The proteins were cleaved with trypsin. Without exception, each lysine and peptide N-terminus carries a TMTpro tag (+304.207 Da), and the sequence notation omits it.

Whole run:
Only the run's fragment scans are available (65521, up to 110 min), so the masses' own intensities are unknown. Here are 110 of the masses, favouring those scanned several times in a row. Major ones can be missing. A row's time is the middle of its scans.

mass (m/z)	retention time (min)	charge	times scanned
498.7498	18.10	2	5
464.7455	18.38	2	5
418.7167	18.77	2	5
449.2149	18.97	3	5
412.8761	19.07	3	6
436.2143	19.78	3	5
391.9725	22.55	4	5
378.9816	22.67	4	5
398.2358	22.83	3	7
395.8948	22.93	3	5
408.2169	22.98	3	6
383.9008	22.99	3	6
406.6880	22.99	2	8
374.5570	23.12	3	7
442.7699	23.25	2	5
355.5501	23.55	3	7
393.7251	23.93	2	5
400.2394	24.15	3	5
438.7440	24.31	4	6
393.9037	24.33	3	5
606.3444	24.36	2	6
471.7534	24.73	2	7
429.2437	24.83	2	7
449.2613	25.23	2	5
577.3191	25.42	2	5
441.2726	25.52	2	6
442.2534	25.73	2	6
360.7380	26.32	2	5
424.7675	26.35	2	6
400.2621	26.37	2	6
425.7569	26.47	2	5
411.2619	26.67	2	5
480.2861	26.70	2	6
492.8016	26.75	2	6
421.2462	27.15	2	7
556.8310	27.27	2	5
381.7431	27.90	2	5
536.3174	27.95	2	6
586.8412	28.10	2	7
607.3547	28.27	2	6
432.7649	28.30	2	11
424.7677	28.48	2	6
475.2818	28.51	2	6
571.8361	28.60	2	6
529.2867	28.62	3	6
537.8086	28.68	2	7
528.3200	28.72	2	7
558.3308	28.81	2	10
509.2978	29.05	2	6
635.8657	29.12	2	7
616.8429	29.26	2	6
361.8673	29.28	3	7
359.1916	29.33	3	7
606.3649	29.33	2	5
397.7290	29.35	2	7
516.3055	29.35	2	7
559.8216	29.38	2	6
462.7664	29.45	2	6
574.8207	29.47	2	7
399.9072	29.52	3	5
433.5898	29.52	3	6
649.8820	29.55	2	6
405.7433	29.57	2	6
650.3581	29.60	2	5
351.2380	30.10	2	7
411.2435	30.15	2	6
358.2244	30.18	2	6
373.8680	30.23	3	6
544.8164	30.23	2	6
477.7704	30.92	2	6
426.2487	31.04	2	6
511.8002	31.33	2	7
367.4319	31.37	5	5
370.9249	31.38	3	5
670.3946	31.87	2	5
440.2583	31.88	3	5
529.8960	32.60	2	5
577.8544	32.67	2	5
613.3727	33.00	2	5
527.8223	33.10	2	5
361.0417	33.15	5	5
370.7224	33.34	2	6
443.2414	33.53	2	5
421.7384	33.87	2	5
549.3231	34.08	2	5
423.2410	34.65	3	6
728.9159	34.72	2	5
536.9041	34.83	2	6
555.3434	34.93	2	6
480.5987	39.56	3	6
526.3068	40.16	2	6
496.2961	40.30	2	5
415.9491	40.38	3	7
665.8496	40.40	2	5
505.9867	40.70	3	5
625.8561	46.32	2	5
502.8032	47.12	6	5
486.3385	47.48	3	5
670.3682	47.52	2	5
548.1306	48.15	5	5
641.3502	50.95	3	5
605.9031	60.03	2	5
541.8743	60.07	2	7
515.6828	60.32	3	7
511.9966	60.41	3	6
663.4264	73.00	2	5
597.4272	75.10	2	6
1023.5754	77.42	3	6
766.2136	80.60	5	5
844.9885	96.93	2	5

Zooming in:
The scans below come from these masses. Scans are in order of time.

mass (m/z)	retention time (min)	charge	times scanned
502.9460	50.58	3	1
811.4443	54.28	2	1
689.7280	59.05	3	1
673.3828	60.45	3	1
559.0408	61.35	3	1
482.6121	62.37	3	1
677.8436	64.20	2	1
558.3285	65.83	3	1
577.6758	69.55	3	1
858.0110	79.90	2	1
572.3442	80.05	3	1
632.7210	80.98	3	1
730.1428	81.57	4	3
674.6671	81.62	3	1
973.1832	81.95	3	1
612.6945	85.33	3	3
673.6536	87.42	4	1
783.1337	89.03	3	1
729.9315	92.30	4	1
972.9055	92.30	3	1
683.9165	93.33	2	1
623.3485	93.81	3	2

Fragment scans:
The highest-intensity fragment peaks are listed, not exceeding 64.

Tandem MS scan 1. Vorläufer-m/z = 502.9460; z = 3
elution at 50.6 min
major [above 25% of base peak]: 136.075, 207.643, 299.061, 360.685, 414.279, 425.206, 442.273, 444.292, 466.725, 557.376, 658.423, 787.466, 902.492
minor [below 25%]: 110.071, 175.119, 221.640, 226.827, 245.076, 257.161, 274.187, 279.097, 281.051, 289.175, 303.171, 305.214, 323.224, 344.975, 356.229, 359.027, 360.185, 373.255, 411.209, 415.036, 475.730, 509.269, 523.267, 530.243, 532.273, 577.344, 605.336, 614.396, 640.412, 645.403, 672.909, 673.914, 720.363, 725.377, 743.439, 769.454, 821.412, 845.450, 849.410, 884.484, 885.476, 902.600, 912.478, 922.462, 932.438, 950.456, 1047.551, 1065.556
Fragment ions: [(175.119, "y(1) +R"), (274.187, "y(2) +V"), (373.255, "y(3) +V"), (444.292, "y(4) +A"), (557.376, "y(5) +L"), (658.423, "y(6) +T"), (787.466, "y(7) +E"), (902.492, "y(8) +D"), (1065.556, "y(9) +Y"), (442.273, "b(1) +H"), (221.640, "b(1) 2+"), (605.336, "b(2) +Y"), (303.171, "b(2) 2+"), (720.363, "b(3) +D"), (360.685, "b(3) 2+"), (849.410, "b(4) +E"), (425.206, "b(4) 2+"), (950.456, "b(5) +T"), (475.730, "b(5) 2+"), (532.273, "b(6) 2+ +L"), (257.161, "y(2)-NH3"), (356.229, "y(3)-NH3"), (640.412, "y(6)-H2O"), (769.454, "y(7)-H2O"), (884.484, "y(8)-H2O"), (1047.551, "y(9)-H2O"), (932.438, "b(5)-H2O"), (466.725, "b(5)-H2O 2+"), (523.267, "b(6)-H2O 2+"), (414.279, "a(1)"), (577.344, "a(2)"), (821.412, "a(4)"), (922.462, "a(5)"), (245.076, "int(DE)"), (279.097, "int(YD)"), (110.071, "imm(H)"), (136.075, "imm(Y)"), (305.214, "whole tag")]
Rank 1: HYDETLAVVR
Assignment confidence: 99%

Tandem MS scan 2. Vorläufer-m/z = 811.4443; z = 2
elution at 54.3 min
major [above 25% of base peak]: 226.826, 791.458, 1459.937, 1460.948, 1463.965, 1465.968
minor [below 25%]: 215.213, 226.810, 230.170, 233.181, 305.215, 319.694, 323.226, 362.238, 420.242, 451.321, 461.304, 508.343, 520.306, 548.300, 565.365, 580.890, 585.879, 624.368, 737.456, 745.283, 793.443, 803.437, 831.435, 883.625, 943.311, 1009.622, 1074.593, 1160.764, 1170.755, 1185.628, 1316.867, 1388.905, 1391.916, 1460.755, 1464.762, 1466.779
Fragment ions: [(451.321, "y(1) +K"), (508.343, "y(2) +G"), (565.365, "y(3) +G"), (791.458, "y(5) +PE"), (1074.593, "y(7) +PW"), (420.242, "b(1) +D"), (548.300, "b(2) +Q"), (831.435, "b(4) +PW"), (1185.628, "y(8)-NH3"), (520.306, "a(2)"), (803.437, "a(4)"), (305.215, "whole tag")]
Rank 1: DQPWPEGGK
Assignment confidence: 99%

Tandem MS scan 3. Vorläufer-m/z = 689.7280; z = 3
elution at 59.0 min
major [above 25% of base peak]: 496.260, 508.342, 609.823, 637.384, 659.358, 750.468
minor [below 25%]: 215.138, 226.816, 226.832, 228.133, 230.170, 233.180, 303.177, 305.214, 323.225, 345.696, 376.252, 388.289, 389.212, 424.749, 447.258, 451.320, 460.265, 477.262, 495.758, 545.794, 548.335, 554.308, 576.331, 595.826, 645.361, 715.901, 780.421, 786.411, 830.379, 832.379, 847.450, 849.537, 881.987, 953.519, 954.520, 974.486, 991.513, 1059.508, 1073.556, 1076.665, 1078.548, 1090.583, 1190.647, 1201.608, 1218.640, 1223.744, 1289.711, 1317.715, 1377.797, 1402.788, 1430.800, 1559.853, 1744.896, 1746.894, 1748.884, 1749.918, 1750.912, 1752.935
Fragment ions: [(451.320, "y(1) +K"), (508.342, "y(2) +G"), (637.384, "y(3) +E"), (750.468, "y(4) +L"), (849.537, "y(5) +V"), (1076.665, "y(7) +VQ"), (1377.797, "y(10) +SVD"), (345.696, "b(4) 2+"), (389.212, "b(5) 2+ +S"), (991.513, "b(7) +VD"), (496.260, "b(7) 2+"), (1090.583, "b(8) +V"), (545.794, "b(8) 2+"), (1218.640, "b(9) +Q"), (609.823, "b(9) 2+"), (1317.715, "b(10) +V"), (659.358, "b(10) 2+"), (1430.800, "b(11) +L"), (715.901, "b(11) 2+"), (780.421, "b(12) 2+ +E"), (974.486, "b(7)-NH3"), (1073.556, "b(8)-NH3"), (1201.608, "b(9)-NH3"), (1190.647, "a(9)"), (1289.711, "a(10)"), (1402.788, "a(11)"), (228.133, "int(VQ)"), (305.214, "whole tag")]
Rank 1: GRGDSVDVQVLEGK
Assignment confidence: 99%

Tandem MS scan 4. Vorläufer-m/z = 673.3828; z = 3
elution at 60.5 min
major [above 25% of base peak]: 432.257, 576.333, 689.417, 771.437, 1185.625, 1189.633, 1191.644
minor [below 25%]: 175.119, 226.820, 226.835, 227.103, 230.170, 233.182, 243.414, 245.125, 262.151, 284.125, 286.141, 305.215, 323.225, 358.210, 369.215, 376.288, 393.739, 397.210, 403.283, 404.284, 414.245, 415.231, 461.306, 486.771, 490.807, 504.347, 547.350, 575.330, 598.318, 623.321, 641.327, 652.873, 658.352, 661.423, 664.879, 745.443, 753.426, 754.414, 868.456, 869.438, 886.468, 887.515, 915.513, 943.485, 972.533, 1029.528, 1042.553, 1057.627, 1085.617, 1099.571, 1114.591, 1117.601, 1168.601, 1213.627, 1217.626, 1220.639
Fragment ions: [(175.119, "y(1) +R"), (461.306, "b(1) +R"), (576.333, "b(2) +D"), (689.417, "b(3) +L"), (393.739, "b(4) 2+ +P"), (972.533, "b(6) +AD"), (486.771, "b(6) 2+"), (1085.617, "b(7) +I"), (661.423, "a(3)"), (1057.627, "a(7)")]
Rank 1: RDLPADIYEPVIRR at M+1
Assignment confidence: 25%
Lower-ranked matches: something else, 75%

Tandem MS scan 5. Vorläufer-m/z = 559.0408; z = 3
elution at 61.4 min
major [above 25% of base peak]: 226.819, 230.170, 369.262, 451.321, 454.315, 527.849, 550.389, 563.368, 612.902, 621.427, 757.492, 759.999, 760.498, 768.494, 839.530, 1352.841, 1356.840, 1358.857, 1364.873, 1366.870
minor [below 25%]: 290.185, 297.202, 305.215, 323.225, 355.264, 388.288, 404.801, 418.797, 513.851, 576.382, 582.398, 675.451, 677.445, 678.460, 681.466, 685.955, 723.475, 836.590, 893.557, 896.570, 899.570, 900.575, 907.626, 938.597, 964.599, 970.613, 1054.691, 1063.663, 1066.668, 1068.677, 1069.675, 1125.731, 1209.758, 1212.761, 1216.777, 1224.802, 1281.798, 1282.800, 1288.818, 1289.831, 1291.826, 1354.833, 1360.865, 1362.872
Fragment ions: [(451.321, "y(1) +K"), (550.389, "y(2) +V"), (621.427, "y(3) +A"), (768.494, "y(4) +F"), (839.530, "y(5) +A"), (938.597, "y(6) +V"), (369.262, "b(1) 2+ +K"), (836.590, "b(2) +V"), (418.797, "b(2) 2+"), (907.626, "b(3) +A"), (454.315, "b(3) 2+"), (1054.691, "b(4) +F"), (527.849, "b(4) 2+"), (1125.731, "b(5) +A"), (563.368, "b(5) 2+"), (1224.802, "b(6) +V"), (612.902, "b(6) 2+"), (305.215, "whole tag")]
Rank 1: KVAFAVK
Assignment confidence: 99%

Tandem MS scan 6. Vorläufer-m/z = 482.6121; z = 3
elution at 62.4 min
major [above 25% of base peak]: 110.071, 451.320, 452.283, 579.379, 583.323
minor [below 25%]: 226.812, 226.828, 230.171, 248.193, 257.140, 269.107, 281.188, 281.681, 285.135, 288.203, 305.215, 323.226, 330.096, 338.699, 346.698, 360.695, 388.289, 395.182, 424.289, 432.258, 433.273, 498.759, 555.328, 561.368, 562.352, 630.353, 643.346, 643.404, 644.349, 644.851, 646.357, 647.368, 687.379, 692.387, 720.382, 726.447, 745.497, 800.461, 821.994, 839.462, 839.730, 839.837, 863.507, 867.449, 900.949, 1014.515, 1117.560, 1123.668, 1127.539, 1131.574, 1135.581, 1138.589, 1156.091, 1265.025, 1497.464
Fragment ions: none made
Rank 1: none found

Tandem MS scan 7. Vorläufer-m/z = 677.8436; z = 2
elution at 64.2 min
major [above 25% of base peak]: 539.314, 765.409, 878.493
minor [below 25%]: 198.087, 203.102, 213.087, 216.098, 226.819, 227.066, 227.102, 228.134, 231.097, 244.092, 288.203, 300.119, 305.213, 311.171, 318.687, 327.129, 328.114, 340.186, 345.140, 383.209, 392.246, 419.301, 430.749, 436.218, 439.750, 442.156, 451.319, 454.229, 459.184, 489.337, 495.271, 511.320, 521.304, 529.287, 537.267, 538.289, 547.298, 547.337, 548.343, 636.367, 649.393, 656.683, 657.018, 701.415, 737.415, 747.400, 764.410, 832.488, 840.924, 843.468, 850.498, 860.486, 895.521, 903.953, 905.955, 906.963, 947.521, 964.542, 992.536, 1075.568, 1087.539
Fragment ions: [(392.246, "b(1) +S"), (539.314, "b(2) +F"), (636.367, "b(3) +P"), (765.409, "b(4) +E"), (878.493, "b(5) +L"), (992.536, "b(6) +N"), (244.092, "y(2)-H2O"), (345.140, "y(3)-H2O"), (459.184, "y(4)-H2O"), (521.304, "b(2)-H2O"), (747.400, "b(4)-H2O"), (860.486, "b(5)-H2O"), (1075.568, "b(7)-H2O"), (511.320, "a(2)"), (737.415, "a(4)"), (850.498, "a(5)"), (964.542, "a(6)"), (198.087, "int(NT-H2O)"), (203.102, "int(TE-CO)"), (213.087, "int(TE-H2O)"), (216.098, "int(NT)"), (227.102, "int(PE)"), (228.134, "int(LN)"), (231.097, "int(TE)"), (340.186, "int(PEL)"), (454.229, "int(PELN)"), (305.213, "whole tag")]
Rank 1: SFPELNTEN
Assignment confidence: 99%

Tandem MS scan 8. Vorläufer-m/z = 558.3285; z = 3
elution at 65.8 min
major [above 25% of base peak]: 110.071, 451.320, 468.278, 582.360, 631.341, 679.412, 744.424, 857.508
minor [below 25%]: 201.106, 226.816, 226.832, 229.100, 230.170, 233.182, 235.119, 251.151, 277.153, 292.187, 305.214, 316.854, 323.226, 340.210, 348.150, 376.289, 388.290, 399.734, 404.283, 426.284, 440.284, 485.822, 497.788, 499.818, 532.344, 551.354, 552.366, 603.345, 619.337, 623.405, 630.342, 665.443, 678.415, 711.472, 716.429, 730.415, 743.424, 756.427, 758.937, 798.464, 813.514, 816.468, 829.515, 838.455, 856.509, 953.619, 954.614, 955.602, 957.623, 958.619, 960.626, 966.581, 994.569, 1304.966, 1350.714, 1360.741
Fragment ions: [(451.320, "y(1) +K"), (582.360, "y(2) +M"), (679.412, "y(3) +P"), (340.210, "y(3) 2+"), (816.468, "y(4) +H"), (468.278, "b(1) +Y"), (631.341, "b(2) +Y"), (744.424, "b(3) +I"), (857.508, "b(4) +I"), (994.569, "b(5) +H"), (497.788, "b(5) 2+"), (798.464, "y(4)-H2O"), (440.284, "a(1)"), (716.429, "a(3)"), (829.515, "a(4)"), (201.106, "int(PM-CO)"), (229.100, "int(PM)"), (235.119, "int(HP)"), (251.151, "int(IH)"), (277.153, "int(YI)"), (110.071, "imm(H)"), (305.214, "whole tag")]
Rank 1: YYIIHPMK
Assignment confidence: 99%

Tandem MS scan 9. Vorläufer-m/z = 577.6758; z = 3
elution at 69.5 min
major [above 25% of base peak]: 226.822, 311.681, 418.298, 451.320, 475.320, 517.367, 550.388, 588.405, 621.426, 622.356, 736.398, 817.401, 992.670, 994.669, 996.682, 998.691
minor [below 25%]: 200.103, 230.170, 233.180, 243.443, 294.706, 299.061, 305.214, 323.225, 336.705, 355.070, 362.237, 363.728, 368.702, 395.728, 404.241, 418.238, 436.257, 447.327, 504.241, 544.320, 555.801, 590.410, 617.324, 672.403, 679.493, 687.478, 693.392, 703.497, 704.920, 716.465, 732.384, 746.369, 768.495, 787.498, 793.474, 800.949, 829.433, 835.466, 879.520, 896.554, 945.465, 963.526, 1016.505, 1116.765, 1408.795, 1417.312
Fragment ions: [(451.320, "y(1) +K"), (550.388, "y(2) +V"), (621.426, "y(3) +A"), (768.495, "y(4) +F"), (896.554, "y(5) +Q"), (362.237, "b(1) +G"), (475.320, "b(2) +L"), (622.356, "b(3) +M[+15.9949]"), (736.398, "b(4) +N"), (835.466, "b(5) +V"), (963.526, "b(6) +Q"), (879.520, "y(5)-NH3"), (672.403, "b(4)-CH4SO"), (447.327, "a(2)"), (305.214, "whole tag")]
Rank 1: GLM[+15.9949]NVQFAVK
Assignment confidence: 99%
Likely also present: IVAQAQAEIEAER (3+), giving y(4) 504.241, b(2) 517.367, b(3) 588.405, y(5) 617.324, b(4) 716.465, y(6) 746.369, b(5) 787.498, y(7) 817.401, y(8) 945.465, y(9) 1016.505

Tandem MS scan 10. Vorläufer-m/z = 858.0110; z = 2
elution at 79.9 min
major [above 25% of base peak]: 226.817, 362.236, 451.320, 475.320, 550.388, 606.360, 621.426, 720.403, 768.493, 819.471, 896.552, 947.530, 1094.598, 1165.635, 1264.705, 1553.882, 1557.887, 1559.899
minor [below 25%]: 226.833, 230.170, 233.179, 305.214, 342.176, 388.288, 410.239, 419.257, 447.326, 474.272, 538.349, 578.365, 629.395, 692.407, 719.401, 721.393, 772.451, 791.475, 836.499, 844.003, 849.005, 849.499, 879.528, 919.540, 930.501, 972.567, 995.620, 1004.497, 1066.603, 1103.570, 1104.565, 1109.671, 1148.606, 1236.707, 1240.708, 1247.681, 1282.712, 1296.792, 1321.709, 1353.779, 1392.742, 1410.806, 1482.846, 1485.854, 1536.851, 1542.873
Relative to scan 9, the neutral mass is about 16.00 Da lighter. The peaks in common include scan 9's b(1), b(2), y(1), y(2), y(3), y(4) and y(5). Moved by the same mass: that scan's b(3) to 606.360, b(4) to 720.403, b(5) to 819.471, b(6) to 947.530.
Fragment ions: [(451.320, "y(1) +K"), (550.388, "y(2) +V"), (621.426, "y(3) +A"), (768.493, "y(4) +F"), (896.552, "y(5) +Q"), (995.620, "y(6) +V"), (1109.671, "y(7) +N"), (1240.708, "y(8) +M"), (1353.779, "y(9) +L"), (362.236, "b(1) +G"), (475.320, "b(2) +L"), (606.360, "b(3) +M"), (720.403, "b(4) +N"), (819.471, "b(5) +V"), (947.530, "b(6) +Q"), (1094.598, "b(7) +F"), (1165.635, "b(8) +A"), (1264.705, "b(9) +V"), (879.528, "y(5)-NH3"), (930.501, "b(6)-NH3"), (1148.606, "b(8)-NH3"), (1247.681, "b(9)-NH3"), (447.326, "a(2)"), (578.365, "a(3)"), (692.407, "a(4)"), (791.475, "a(5)"), (919.540, "a(6)"), (1066.603, "a(7)"), (1236.707, "a(9)"), (849.005, "parent-H2O 2+"), (849.499, "parent-NH3 2+"), (342.176, "int(NVQ)"), (305.214, "whole tag")]
Rank 1: GLMNVQFAVK
Assignment confidence: 99%

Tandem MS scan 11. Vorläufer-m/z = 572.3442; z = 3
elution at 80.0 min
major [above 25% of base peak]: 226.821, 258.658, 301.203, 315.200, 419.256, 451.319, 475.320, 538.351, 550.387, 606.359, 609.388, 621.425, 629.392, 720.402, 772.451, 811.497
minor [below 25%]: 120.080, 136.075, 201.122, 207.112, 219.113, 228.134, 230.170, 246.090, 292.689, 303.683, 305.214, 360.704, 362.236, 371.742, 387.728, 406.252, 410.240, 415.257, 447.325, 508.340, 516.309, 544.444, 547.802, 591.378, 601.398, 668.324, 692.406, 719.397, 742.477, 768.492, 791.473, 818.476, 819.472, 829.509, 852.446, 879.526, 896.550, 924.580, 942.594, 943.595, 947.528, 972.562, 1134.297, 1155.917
Same neutral mass as scan 10, at another charge and at about the same time. Recurring here: that scan's b(4), b(5), b(6), y(1), y(2), y(3), y(4) and y(5).
Fragment ions: [(451.319, "y(1) +K"), (550.387, "y(2) +V"), (621.425, "y(3) +A"), (768.492, "y(4) +F"), (896.550, "y(5) +Q"), (362.236, "b(1) +G"), (475.320, "b(2) +L"), (606.359, "b(3) +M"), (720.402, "b(4) +N"), (819.472, "b(5) +V"), (947.528, "b(6) +Q"), (879.526, "y(5)-NH3"), (447.325, "a(2)"), (692.406, "a(4)"), (791.473, "a(5)"), (120.080, "imm(F)"), (305.214, "whole tag")]
Rank 1: GLMNVQFAVK
Assignment confidence: 99%

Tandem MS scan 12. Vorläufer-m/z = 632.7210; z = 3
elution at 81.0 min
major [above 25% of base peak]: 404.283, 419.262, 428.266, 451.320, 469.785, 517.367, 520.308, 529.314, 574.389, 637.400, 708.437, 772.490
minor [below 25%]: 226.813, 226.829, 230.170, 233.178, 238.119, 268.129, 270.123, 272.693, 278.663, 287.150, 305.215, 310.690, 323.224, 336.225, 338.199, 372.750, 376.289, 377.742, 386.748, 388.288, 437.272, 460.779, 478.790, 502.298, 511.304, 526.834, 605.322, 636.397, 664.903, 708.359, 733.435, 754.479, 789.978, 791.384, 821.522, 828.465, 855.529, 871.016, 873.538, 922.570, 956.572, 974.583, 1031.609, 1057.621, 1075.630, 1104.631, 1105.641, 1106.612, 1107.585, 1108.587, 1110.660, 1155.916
Fragment ions: [(451.320, "y(1) +K"), (637.400, "y(2) +W"), (708.437, "y(3) +A"), (821.522, "y(4) +L"), (922.570, "y(5) +T"), (404.283, "b(1) +V"), (517.367, "b(2) +L"), (574.389, "b(3) +G"), (772.490, "b(5) +PT"), (873.538, "b(6) +T"), (974.583, "b(7) +T"), (1075.630, "b(8) +T"), (310.690, "y(2)-NH3 2+"), (754.479, "b(5)-H2O"), (855.529, "b(6)-H2O"), (956.572, "b(7)-H2O"), (1057.621, "b(8)-H2O"), (376.289, "a(1)"), (305.215, "whole tag")]
Rank 1: VLGPTTTTLAWK
Assignment confidence: 99%

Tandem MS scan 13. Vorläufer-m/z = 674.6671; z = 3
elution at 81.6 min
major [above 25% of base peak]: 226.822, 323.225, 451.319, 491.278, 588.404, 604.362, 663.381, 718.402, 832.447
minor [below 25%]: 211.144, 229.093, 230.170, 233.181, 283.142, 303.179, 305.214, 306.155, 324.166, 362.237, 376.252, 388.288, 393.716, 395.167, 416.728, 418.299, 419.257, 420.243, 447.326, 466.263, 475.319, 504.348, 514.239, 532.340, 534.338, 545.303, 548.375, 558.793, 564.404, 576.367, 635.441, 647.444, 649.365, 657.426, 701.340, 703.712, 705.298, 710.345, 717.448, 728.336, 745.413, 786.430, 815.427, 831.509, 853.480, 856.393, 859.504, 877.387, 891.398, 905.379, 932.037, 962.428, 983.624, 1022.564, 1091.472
Fragment ions: [(324.166, "y(3) +HPA"), (728.336, "y(6) +FEQ"), (891.398, "y(7) +Y"), (962.428, "y(8) +A"), (1091.472, "y(9) +E"), (420.243, "b(1) +D"), (491.278, "b(2) +A"), (604.362, "b(3) +I"), (718.402, "b(4) +N"), (832.447, "b(5) +N"), (306.155, "y(3)-H2O"), (815.427, "b(5)-NH3"), (576.367, "a(3)"), (395.167, "int(EQH)"), (305.214, "whole tag")]
Rank 1: DAINNVEAYFEQHPA
Assignment confidence: 99%

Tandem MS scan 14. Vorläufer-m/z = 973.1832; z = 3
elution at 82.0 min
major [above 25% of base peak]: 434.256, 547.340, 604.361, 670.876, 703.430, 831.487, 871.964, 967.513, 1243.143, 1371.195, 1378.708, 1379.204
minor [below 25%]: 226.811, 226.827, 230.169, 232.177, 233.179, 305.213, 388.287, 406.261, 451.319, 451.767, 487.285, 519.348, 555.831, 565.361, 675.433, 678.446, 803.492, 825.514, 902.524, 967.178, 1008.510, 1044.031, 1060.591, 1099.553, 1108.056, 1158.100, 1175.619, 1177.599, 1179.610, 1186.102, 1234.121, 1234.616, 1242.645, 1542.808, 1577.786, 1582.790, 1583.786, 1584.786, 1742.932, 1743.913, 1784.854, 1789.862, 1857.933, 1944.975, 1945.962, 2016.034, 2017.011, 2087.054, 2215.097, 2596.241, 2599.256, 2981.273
Fragment ions: [(451.319, "y(1) +K"), (565.361, "y(2) +N"), (678.446, "y(3) +L"), (825.514, "y(4) +F"), (555.831, "y(6) 2+ +RE"), (670.876, "y(8) 2+ +TE"), (1542.808, "y(10) +SD"), (1742.932, "y(12) +TV"), (871.964, "y(12) 2+"), (1857.933, "y(13) +D"), (1944.975, "y(14) +S"), (1008.510, "y(15) 2+ +A"), (2087.054, "y(16) +A"), (1044.031, "y(16) 2+"), (2215.097, "y(17) +Q"), (1108.056, "y(17) 2+"), (1186.102, "y(19) 2+ +GV"), (1242.645, "y(20) 2+ +L"), (434.256, "b(1) +E"), (547.340, "b(2) +L"), (604.361, "b(3) +G"), (703.430, "b(4) +V"), (831.487, "b(5) +Q"), (902.524, "b(6) +A"), (1060.591, "b(8) +AS"), (1175.619, "b(9) +D"), (1577.786, "b(13)"), (1234.121, "b(20) 2+"), (1099.553, "y(17)-NH3 2+"), (1177.599, "y(19)-NH3 2+"), (1789.862, "b(15)-H2O"), (1945.962, "b(16)-H2O"), (406.261, "a(1)"), (519.348, "a(2)"), (675.433, "a(4)"), (803.492, "a(5)"), (967.178, "parent-H2O 3+"), (967.513, "parent-NH3 3+"), (305.213, "whole tag"), (1234.616, "b(20) 2+ iso1"), (1243.143, "y(20) 2+ iso1")]
Rank 1: ELGVQAASDTVSDTEREFLNK
Assignment confidence: 99%

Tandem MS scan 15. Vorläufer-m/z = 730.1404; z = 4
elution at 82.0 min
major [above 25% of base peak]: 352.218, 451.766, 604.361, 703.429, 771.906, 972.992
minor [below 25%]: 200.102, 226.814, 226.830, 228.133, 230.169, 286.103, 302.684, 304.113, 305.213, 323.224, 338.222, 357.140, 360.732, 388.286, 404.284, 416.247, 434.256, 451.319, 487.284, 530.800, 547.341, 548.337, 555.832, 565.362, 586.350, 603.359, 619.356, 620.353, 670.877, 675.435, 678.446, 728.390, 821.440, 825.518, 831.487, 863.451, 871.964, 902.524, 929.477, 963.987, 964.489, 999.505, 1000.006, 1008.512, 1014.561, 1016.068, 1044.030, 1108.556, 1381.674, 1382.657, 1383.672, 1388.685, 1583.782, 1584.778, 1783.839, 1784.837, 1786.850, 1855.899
The same neutral mass as scan 14, at another charge and at about the same time. Shared peaks include scan 14's y(2), y(3), y(4), y(6) 2+, y(8) 2+, y(12) 2+, y(15) 2+ and y(16) 2+.
Fragment ions: [(451.319, "y(1) +K"), (565.362, "y(2) +N"), (678.446, "y(3) +L"), (825.518, "y(4) +F"), (555.832, "y(6) 2+ +RE"), (620.353, "y(7) 2+ +E"), (670.877, "y(8) 2+ +T"), (728.390, "y(9) 2+ +D"), (771.906, "y(10) 2+ +S"), (821.440, "y(11) 2+ +V"), (871.964, "y(12) 2+ +T"), (929.477, "y(13) 2+ +D"), (972.992, "y(14) 2+ +S"), (1008.512, "y(15) 2+ +A"), (1044.030, "y(16) 2+ +A"), (434.256, "b(1) +E"), (547.341, "b(2) +L"), (604.361, "b(3) +G"), (703.429, "b(4) +V"), (831.487, "b(5) +Q"), (902.524, "b(6) +A"), (548.337, "y(2)-NH3"), (863.451, "y(12)-NH3 2+"), (963.987, "y(14)-H2O 2+"), (999.505, "y(15)-H2O 2+"), (1000.006, "y(15)-NH3 2+"), (586.350, "b(3)-H2O"), (675.435, "a(4)"), (200.102, "int(QA)"), (228.133, "int(VQ)"), (286.103, "int(SDT-H2O)"), (304.113, "int(SDT)"), (305.213, "whole tag"), (964.489, "y(14)-H2O 2+ iso1")]
Rank 1: ELGVQAASDTVSDTEREFLNK
Assignment confidence: 99%

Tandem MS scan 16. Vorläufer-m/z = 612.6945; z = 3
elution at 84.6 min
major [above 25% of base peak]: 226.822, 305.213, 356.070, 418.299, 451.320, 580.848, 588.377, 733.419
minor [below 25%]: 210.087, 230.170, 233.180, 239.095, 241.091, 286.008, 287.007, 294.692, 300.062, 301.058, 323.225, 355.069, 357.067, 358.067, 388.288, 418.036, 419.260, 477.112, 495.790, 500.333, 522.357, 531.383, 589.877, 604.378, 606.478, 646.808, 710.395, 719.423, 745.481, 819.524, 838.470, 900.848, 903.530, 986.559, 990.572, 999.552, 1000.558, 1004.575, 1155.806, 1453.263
Fragment ions: [(451.320, "y(1) +K"), (588.377, "y(2) +H"), (294.692, "y(2) 2+"), (719.423, "y(3) +M"), (990.572, "y(6) +GTI"), (495.790, "y(6) 2+"), (418.299, "b(1) +L"), (604.378, "b(2) +W"), (733.419, "b(3) +E"), (903.530, "b(5) +IG"), (1004.575, "b(6) +T"), (986.559, "b(6)-H2O"), (305.213, "whole tag")]
Rank 1: LWEIGTIMHK
Assignment confidence: 99%

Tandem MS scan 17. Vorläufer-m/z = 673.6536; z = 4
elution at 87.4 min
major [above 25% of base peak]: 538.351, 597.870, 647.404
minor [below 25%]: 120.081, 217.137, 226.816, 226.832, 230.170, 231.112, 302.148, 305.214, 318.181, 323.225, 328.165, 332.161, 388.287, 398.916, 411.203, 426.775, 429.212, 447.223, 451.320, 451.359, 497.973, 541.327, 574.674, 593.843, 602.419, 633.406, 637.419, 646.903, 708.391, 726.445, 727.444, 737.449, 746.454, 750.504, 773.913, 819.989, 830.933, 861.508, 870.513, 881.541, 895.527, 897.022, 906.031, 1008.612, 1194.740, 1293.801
Fragment ions: [(451.320, "y(1) +K"), (538.351, "y(2) +S"), (637.419, "y(3) +V"), (750.504, "y(4) +I"), (881.541, "y(5) +M"), (426.775, "b(2) 2+ +KN[+0.9840]"), (541.327, "b(5) 2+ +GTA"), (1194.740, "b(6) +L"), (597.870, "b(6) 2+"), (1293.801, "b(7) +V"), (647.404, "b(7) 2+"), (746.454, "b(9) 2+ +PT"), (819.989, "b(10) 2+ +F"), (870.513, "b(11) 2+ +T"), (906.031, "b(12) 2+ +A"), (737.449, "b(9)-H2O 2+"), (861.508, "b(11)-H2O 2+"), (897.022, "b(12)-H2O 2+"), (447.223, "int(PTFT)"), (120.081, "imm(F)"), (305.214, "whole tag")]
Rank 1: KN[+0.9840]GTALVPTFTAMIVSK
Assignment confidence: 99%

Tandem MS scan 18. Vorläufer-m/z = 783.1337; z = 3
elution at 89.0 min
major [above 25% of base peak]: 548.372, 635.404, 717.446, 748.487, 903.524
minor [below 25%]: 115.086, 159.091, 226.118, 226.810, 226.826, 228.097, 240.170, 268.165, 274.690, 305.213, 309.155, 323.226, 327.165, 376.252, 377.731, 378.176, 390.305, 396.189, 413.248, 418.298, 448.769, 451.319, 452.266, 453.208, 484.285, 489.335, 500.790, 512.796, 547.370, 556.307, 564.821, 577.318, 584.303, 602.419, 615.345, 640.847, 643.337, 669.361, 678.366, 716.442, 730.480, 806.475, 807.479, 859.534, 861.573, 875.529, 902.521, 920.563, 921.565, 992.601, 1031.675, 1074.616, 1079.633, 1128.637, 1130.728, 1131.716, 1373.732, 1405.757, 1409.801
Fragment ions: [(451.319, "y(1) +K"), (548.372, "y(2) +P"), (274.690, "y(2) 2+"), (635.404, "y(3) +S"), (748.487, "y(4) +L"), (861.573, "y(5) +I"), (1031.675, "y(7) +GL"), (418.298, "b(1) +I"), (489.335, "b(2) +A"), (602.419, "b(3) +I"), (717.446, "b(4) +D"), (903.524, "b(5) +W"), (1128.637, "b(7) +PQ"), (1373.732, "b(10) +TSG"), (730.480, "y(4)-H2O"), (390.305, "a(1)"), (875.529, "a(5)"), (226.118, "int(PQ)"), (309.155, "int(PQT-H2O)"), (327.165, "int(PQT)"), (584.303, "int(PQTSGL)"), (159.091, "imm(W)"), (305.213, "whole tag")]
Rank 1: IAIDWPQTSGLILSPK
Assignment confidence: 99%

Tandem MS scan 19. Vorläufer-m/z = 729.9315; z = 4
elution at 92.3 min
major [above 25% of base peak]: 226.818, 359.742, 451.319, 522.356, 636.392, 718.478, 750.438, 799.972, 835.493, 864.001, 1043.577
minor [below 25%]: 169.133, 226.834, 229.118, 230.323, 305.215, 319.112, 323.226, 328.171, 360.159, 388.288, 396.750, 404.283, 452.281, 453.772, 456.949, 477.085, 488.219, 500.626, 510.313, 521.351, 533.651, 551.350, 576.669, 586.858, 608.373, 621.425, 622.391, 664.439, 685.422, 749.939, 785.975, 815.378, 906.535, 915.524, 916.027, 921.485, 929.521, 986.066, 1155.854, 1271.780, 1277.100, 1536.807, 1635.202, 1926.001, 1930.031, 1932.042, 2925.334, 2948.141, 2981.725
Fragment ions: [(451.319, "y(1) +K"), (522.356, "y(2) +A"), (621.425, "y(3) +V"), (718.478, "y(4) +P"), (359.742, "y(4) 2+"), (452.281, "b(1) +F"), (551.350, "b(2) +V"), (608.373, "b(3) +G"), (586.858, "b(8) 2+"), (1271.780, "b(9) +V"), (636.392, "b(9) 2+"), (750.438, "b(11) 2+ +PM"), (799.972, "b(12) 2+ +V"), (835.493, "b(13) 2+ +A"), (864.001, "b(14) 2+ +G"), (929.521, "b(15) 2+ +M"), (986.066, "b(16) 2+ +L"), (1043.577, "b(17) 2+ +D"), (229.118, "int(LD)"), (328.171, "int(VPM)"), (360.159, "int(MLD)"), (305.215, "whole tag")]
Rank 1: FVGPTRPLVPMVAGMLDLPVAK
Assignment confidence: 99%

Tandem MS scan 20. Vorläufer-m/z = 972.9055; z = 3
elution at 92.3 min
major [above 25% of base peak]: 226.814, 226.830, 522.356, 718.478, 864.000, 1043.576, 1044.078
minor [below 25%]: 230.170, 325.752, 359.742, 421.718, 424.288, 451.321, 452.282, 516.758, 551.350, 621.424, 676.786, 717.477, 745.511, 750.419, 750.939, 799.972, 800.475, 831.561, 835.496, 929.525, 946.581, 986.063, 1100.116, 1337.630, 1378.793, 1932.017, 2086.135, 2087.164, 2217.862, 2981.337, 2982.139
The same neutral mass as scan 19, at another charge and at about the same time. Shared peaks include that scan's b(15) 2+, b(16) 2+, b(17) 2+, y(1), y(2), y(3), y(4) and y(4) 2+.
Fragment ions: [(451.321, "y(1) +K"), (522.356, "y(2) +A"), (621.424, "y(3) +V"), (718.478, "y(4) +P"), (359.742, "y(4) 2+"), (831.561, "y(5) +L"), (946.581, "y(6) +D"), (452.282, "b(1) +F"), (551.350, "b(2) +V"), (799.972, "b(12) 2+"), (835.496, "b(13) 2+ +A"), (864.000, "b(14) 2+ +G"), (929.525, "b(15) 2+ +M"), (986.063, "b(16) 2+ +L"), (2086.135, "b(17) +D"), (1043.576, "b(17) 2+"), (1100.116, "b(18) 2+ +L"), (424.288, "a(1)"), (800.475, "b(12) 2+ iso1"), (1044.078, "b(17) 2+ iso1")]
Rank 1: FVGPTRPLVPMVAGMLDLPVAK
Assignment confidence: 99%

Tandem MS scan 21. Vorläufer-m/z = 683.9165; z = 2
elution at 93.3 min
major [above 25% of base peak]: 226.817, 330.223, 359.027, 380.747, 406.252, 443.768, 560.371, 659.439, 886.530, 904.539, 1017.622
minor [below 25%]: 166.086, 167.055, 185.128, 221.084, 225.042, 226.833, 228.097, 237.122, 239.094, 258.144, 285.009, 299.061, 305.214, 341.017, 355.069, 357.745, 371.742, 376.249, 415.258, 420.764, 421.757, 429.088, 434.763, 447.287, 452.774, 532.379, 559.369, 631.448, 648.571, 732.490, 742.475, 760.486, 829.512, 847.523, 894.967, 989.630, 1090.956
Fragment ions: [(166.086, "y(1) +F"), (237.122, "y(2) +A"), (376.249, "b(1) +A"), (447.287, "b(2) +A"), (560.371, "b(3) +L"), (659.439, "b(4) +V"), (760.486, "b(5) +T"), (847.523, "b(6) +S"), (904.539, "b(7) +G"), (1017.622, "b(8) +L"), (742.475, "b(5)-H2O"), (829.512, "b(6)-H2O"), (886.530, "b(7)-H2O"), (532.379, "a(3)"), (631.448, "a(4)"), (732.490, "a(5)"), (989.630, "a(8)"), (185.128, "int(AL)"), (258.144, "int(SGL)"), (305.214, "whole tag")]
Rank 1: AALVTSGLLAF
Assignment confidence: 99%

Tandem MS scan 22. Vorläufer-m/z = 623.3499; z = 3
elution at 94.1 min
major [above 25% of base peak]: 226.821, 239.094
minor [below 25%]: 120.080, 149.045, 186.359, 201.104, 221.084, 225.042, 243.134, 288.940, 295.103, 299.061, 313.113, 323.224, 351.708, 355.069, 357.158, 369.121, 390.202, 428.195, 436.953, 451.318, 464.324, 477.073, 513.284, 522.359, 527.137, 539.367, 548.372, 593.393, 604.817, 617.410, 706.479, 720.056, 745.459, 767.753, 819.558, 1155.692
Fragment ions: none made
Rank 1: none found

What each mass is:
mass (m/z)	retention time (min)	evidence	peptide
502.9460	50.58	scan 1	HYDETLAVVR
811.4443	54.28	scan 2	DQPWPEGGK
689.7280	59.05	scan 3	GRGDSVDVQVLEGK
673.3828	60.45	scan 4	RDLPADIYEPVIRR at M+1 (only a guess)
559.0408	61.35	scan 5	KVAFAVK
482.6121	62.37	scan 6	not assigned
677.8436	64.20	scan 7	SFPELNTEN
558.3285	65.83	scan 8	YYIIHPMK
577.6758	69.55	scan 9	GLM[+15.9949]NVQFAVK
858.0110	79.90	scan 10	GLMNVQFAVK
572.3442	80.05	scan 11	GLMNVQFAVK
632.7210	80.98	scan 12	VLGPTTTTLAWK
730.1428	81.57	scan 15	ELGVQAASDTVSDTEREFLNK
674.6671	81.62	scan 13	DAINNVEAYFEQHPA
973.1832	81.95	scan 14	ELGVQAASDTVSDTEREFLNK
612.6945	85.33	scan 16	LWEIGTIMHK
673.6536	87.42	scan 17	KN[+0.9840]GTALVPTFTAMIVSK
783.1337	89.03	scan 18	IAIDWPQTSGLILSPK
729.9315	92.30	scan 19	FVGPTRPLVPMVAGMLDLPVAK
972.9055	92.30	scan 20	FVGPTRPLVPMVAGMLDLPVAK
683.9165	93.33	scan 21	AALVTSGLLAF
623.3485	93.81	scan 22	not assigned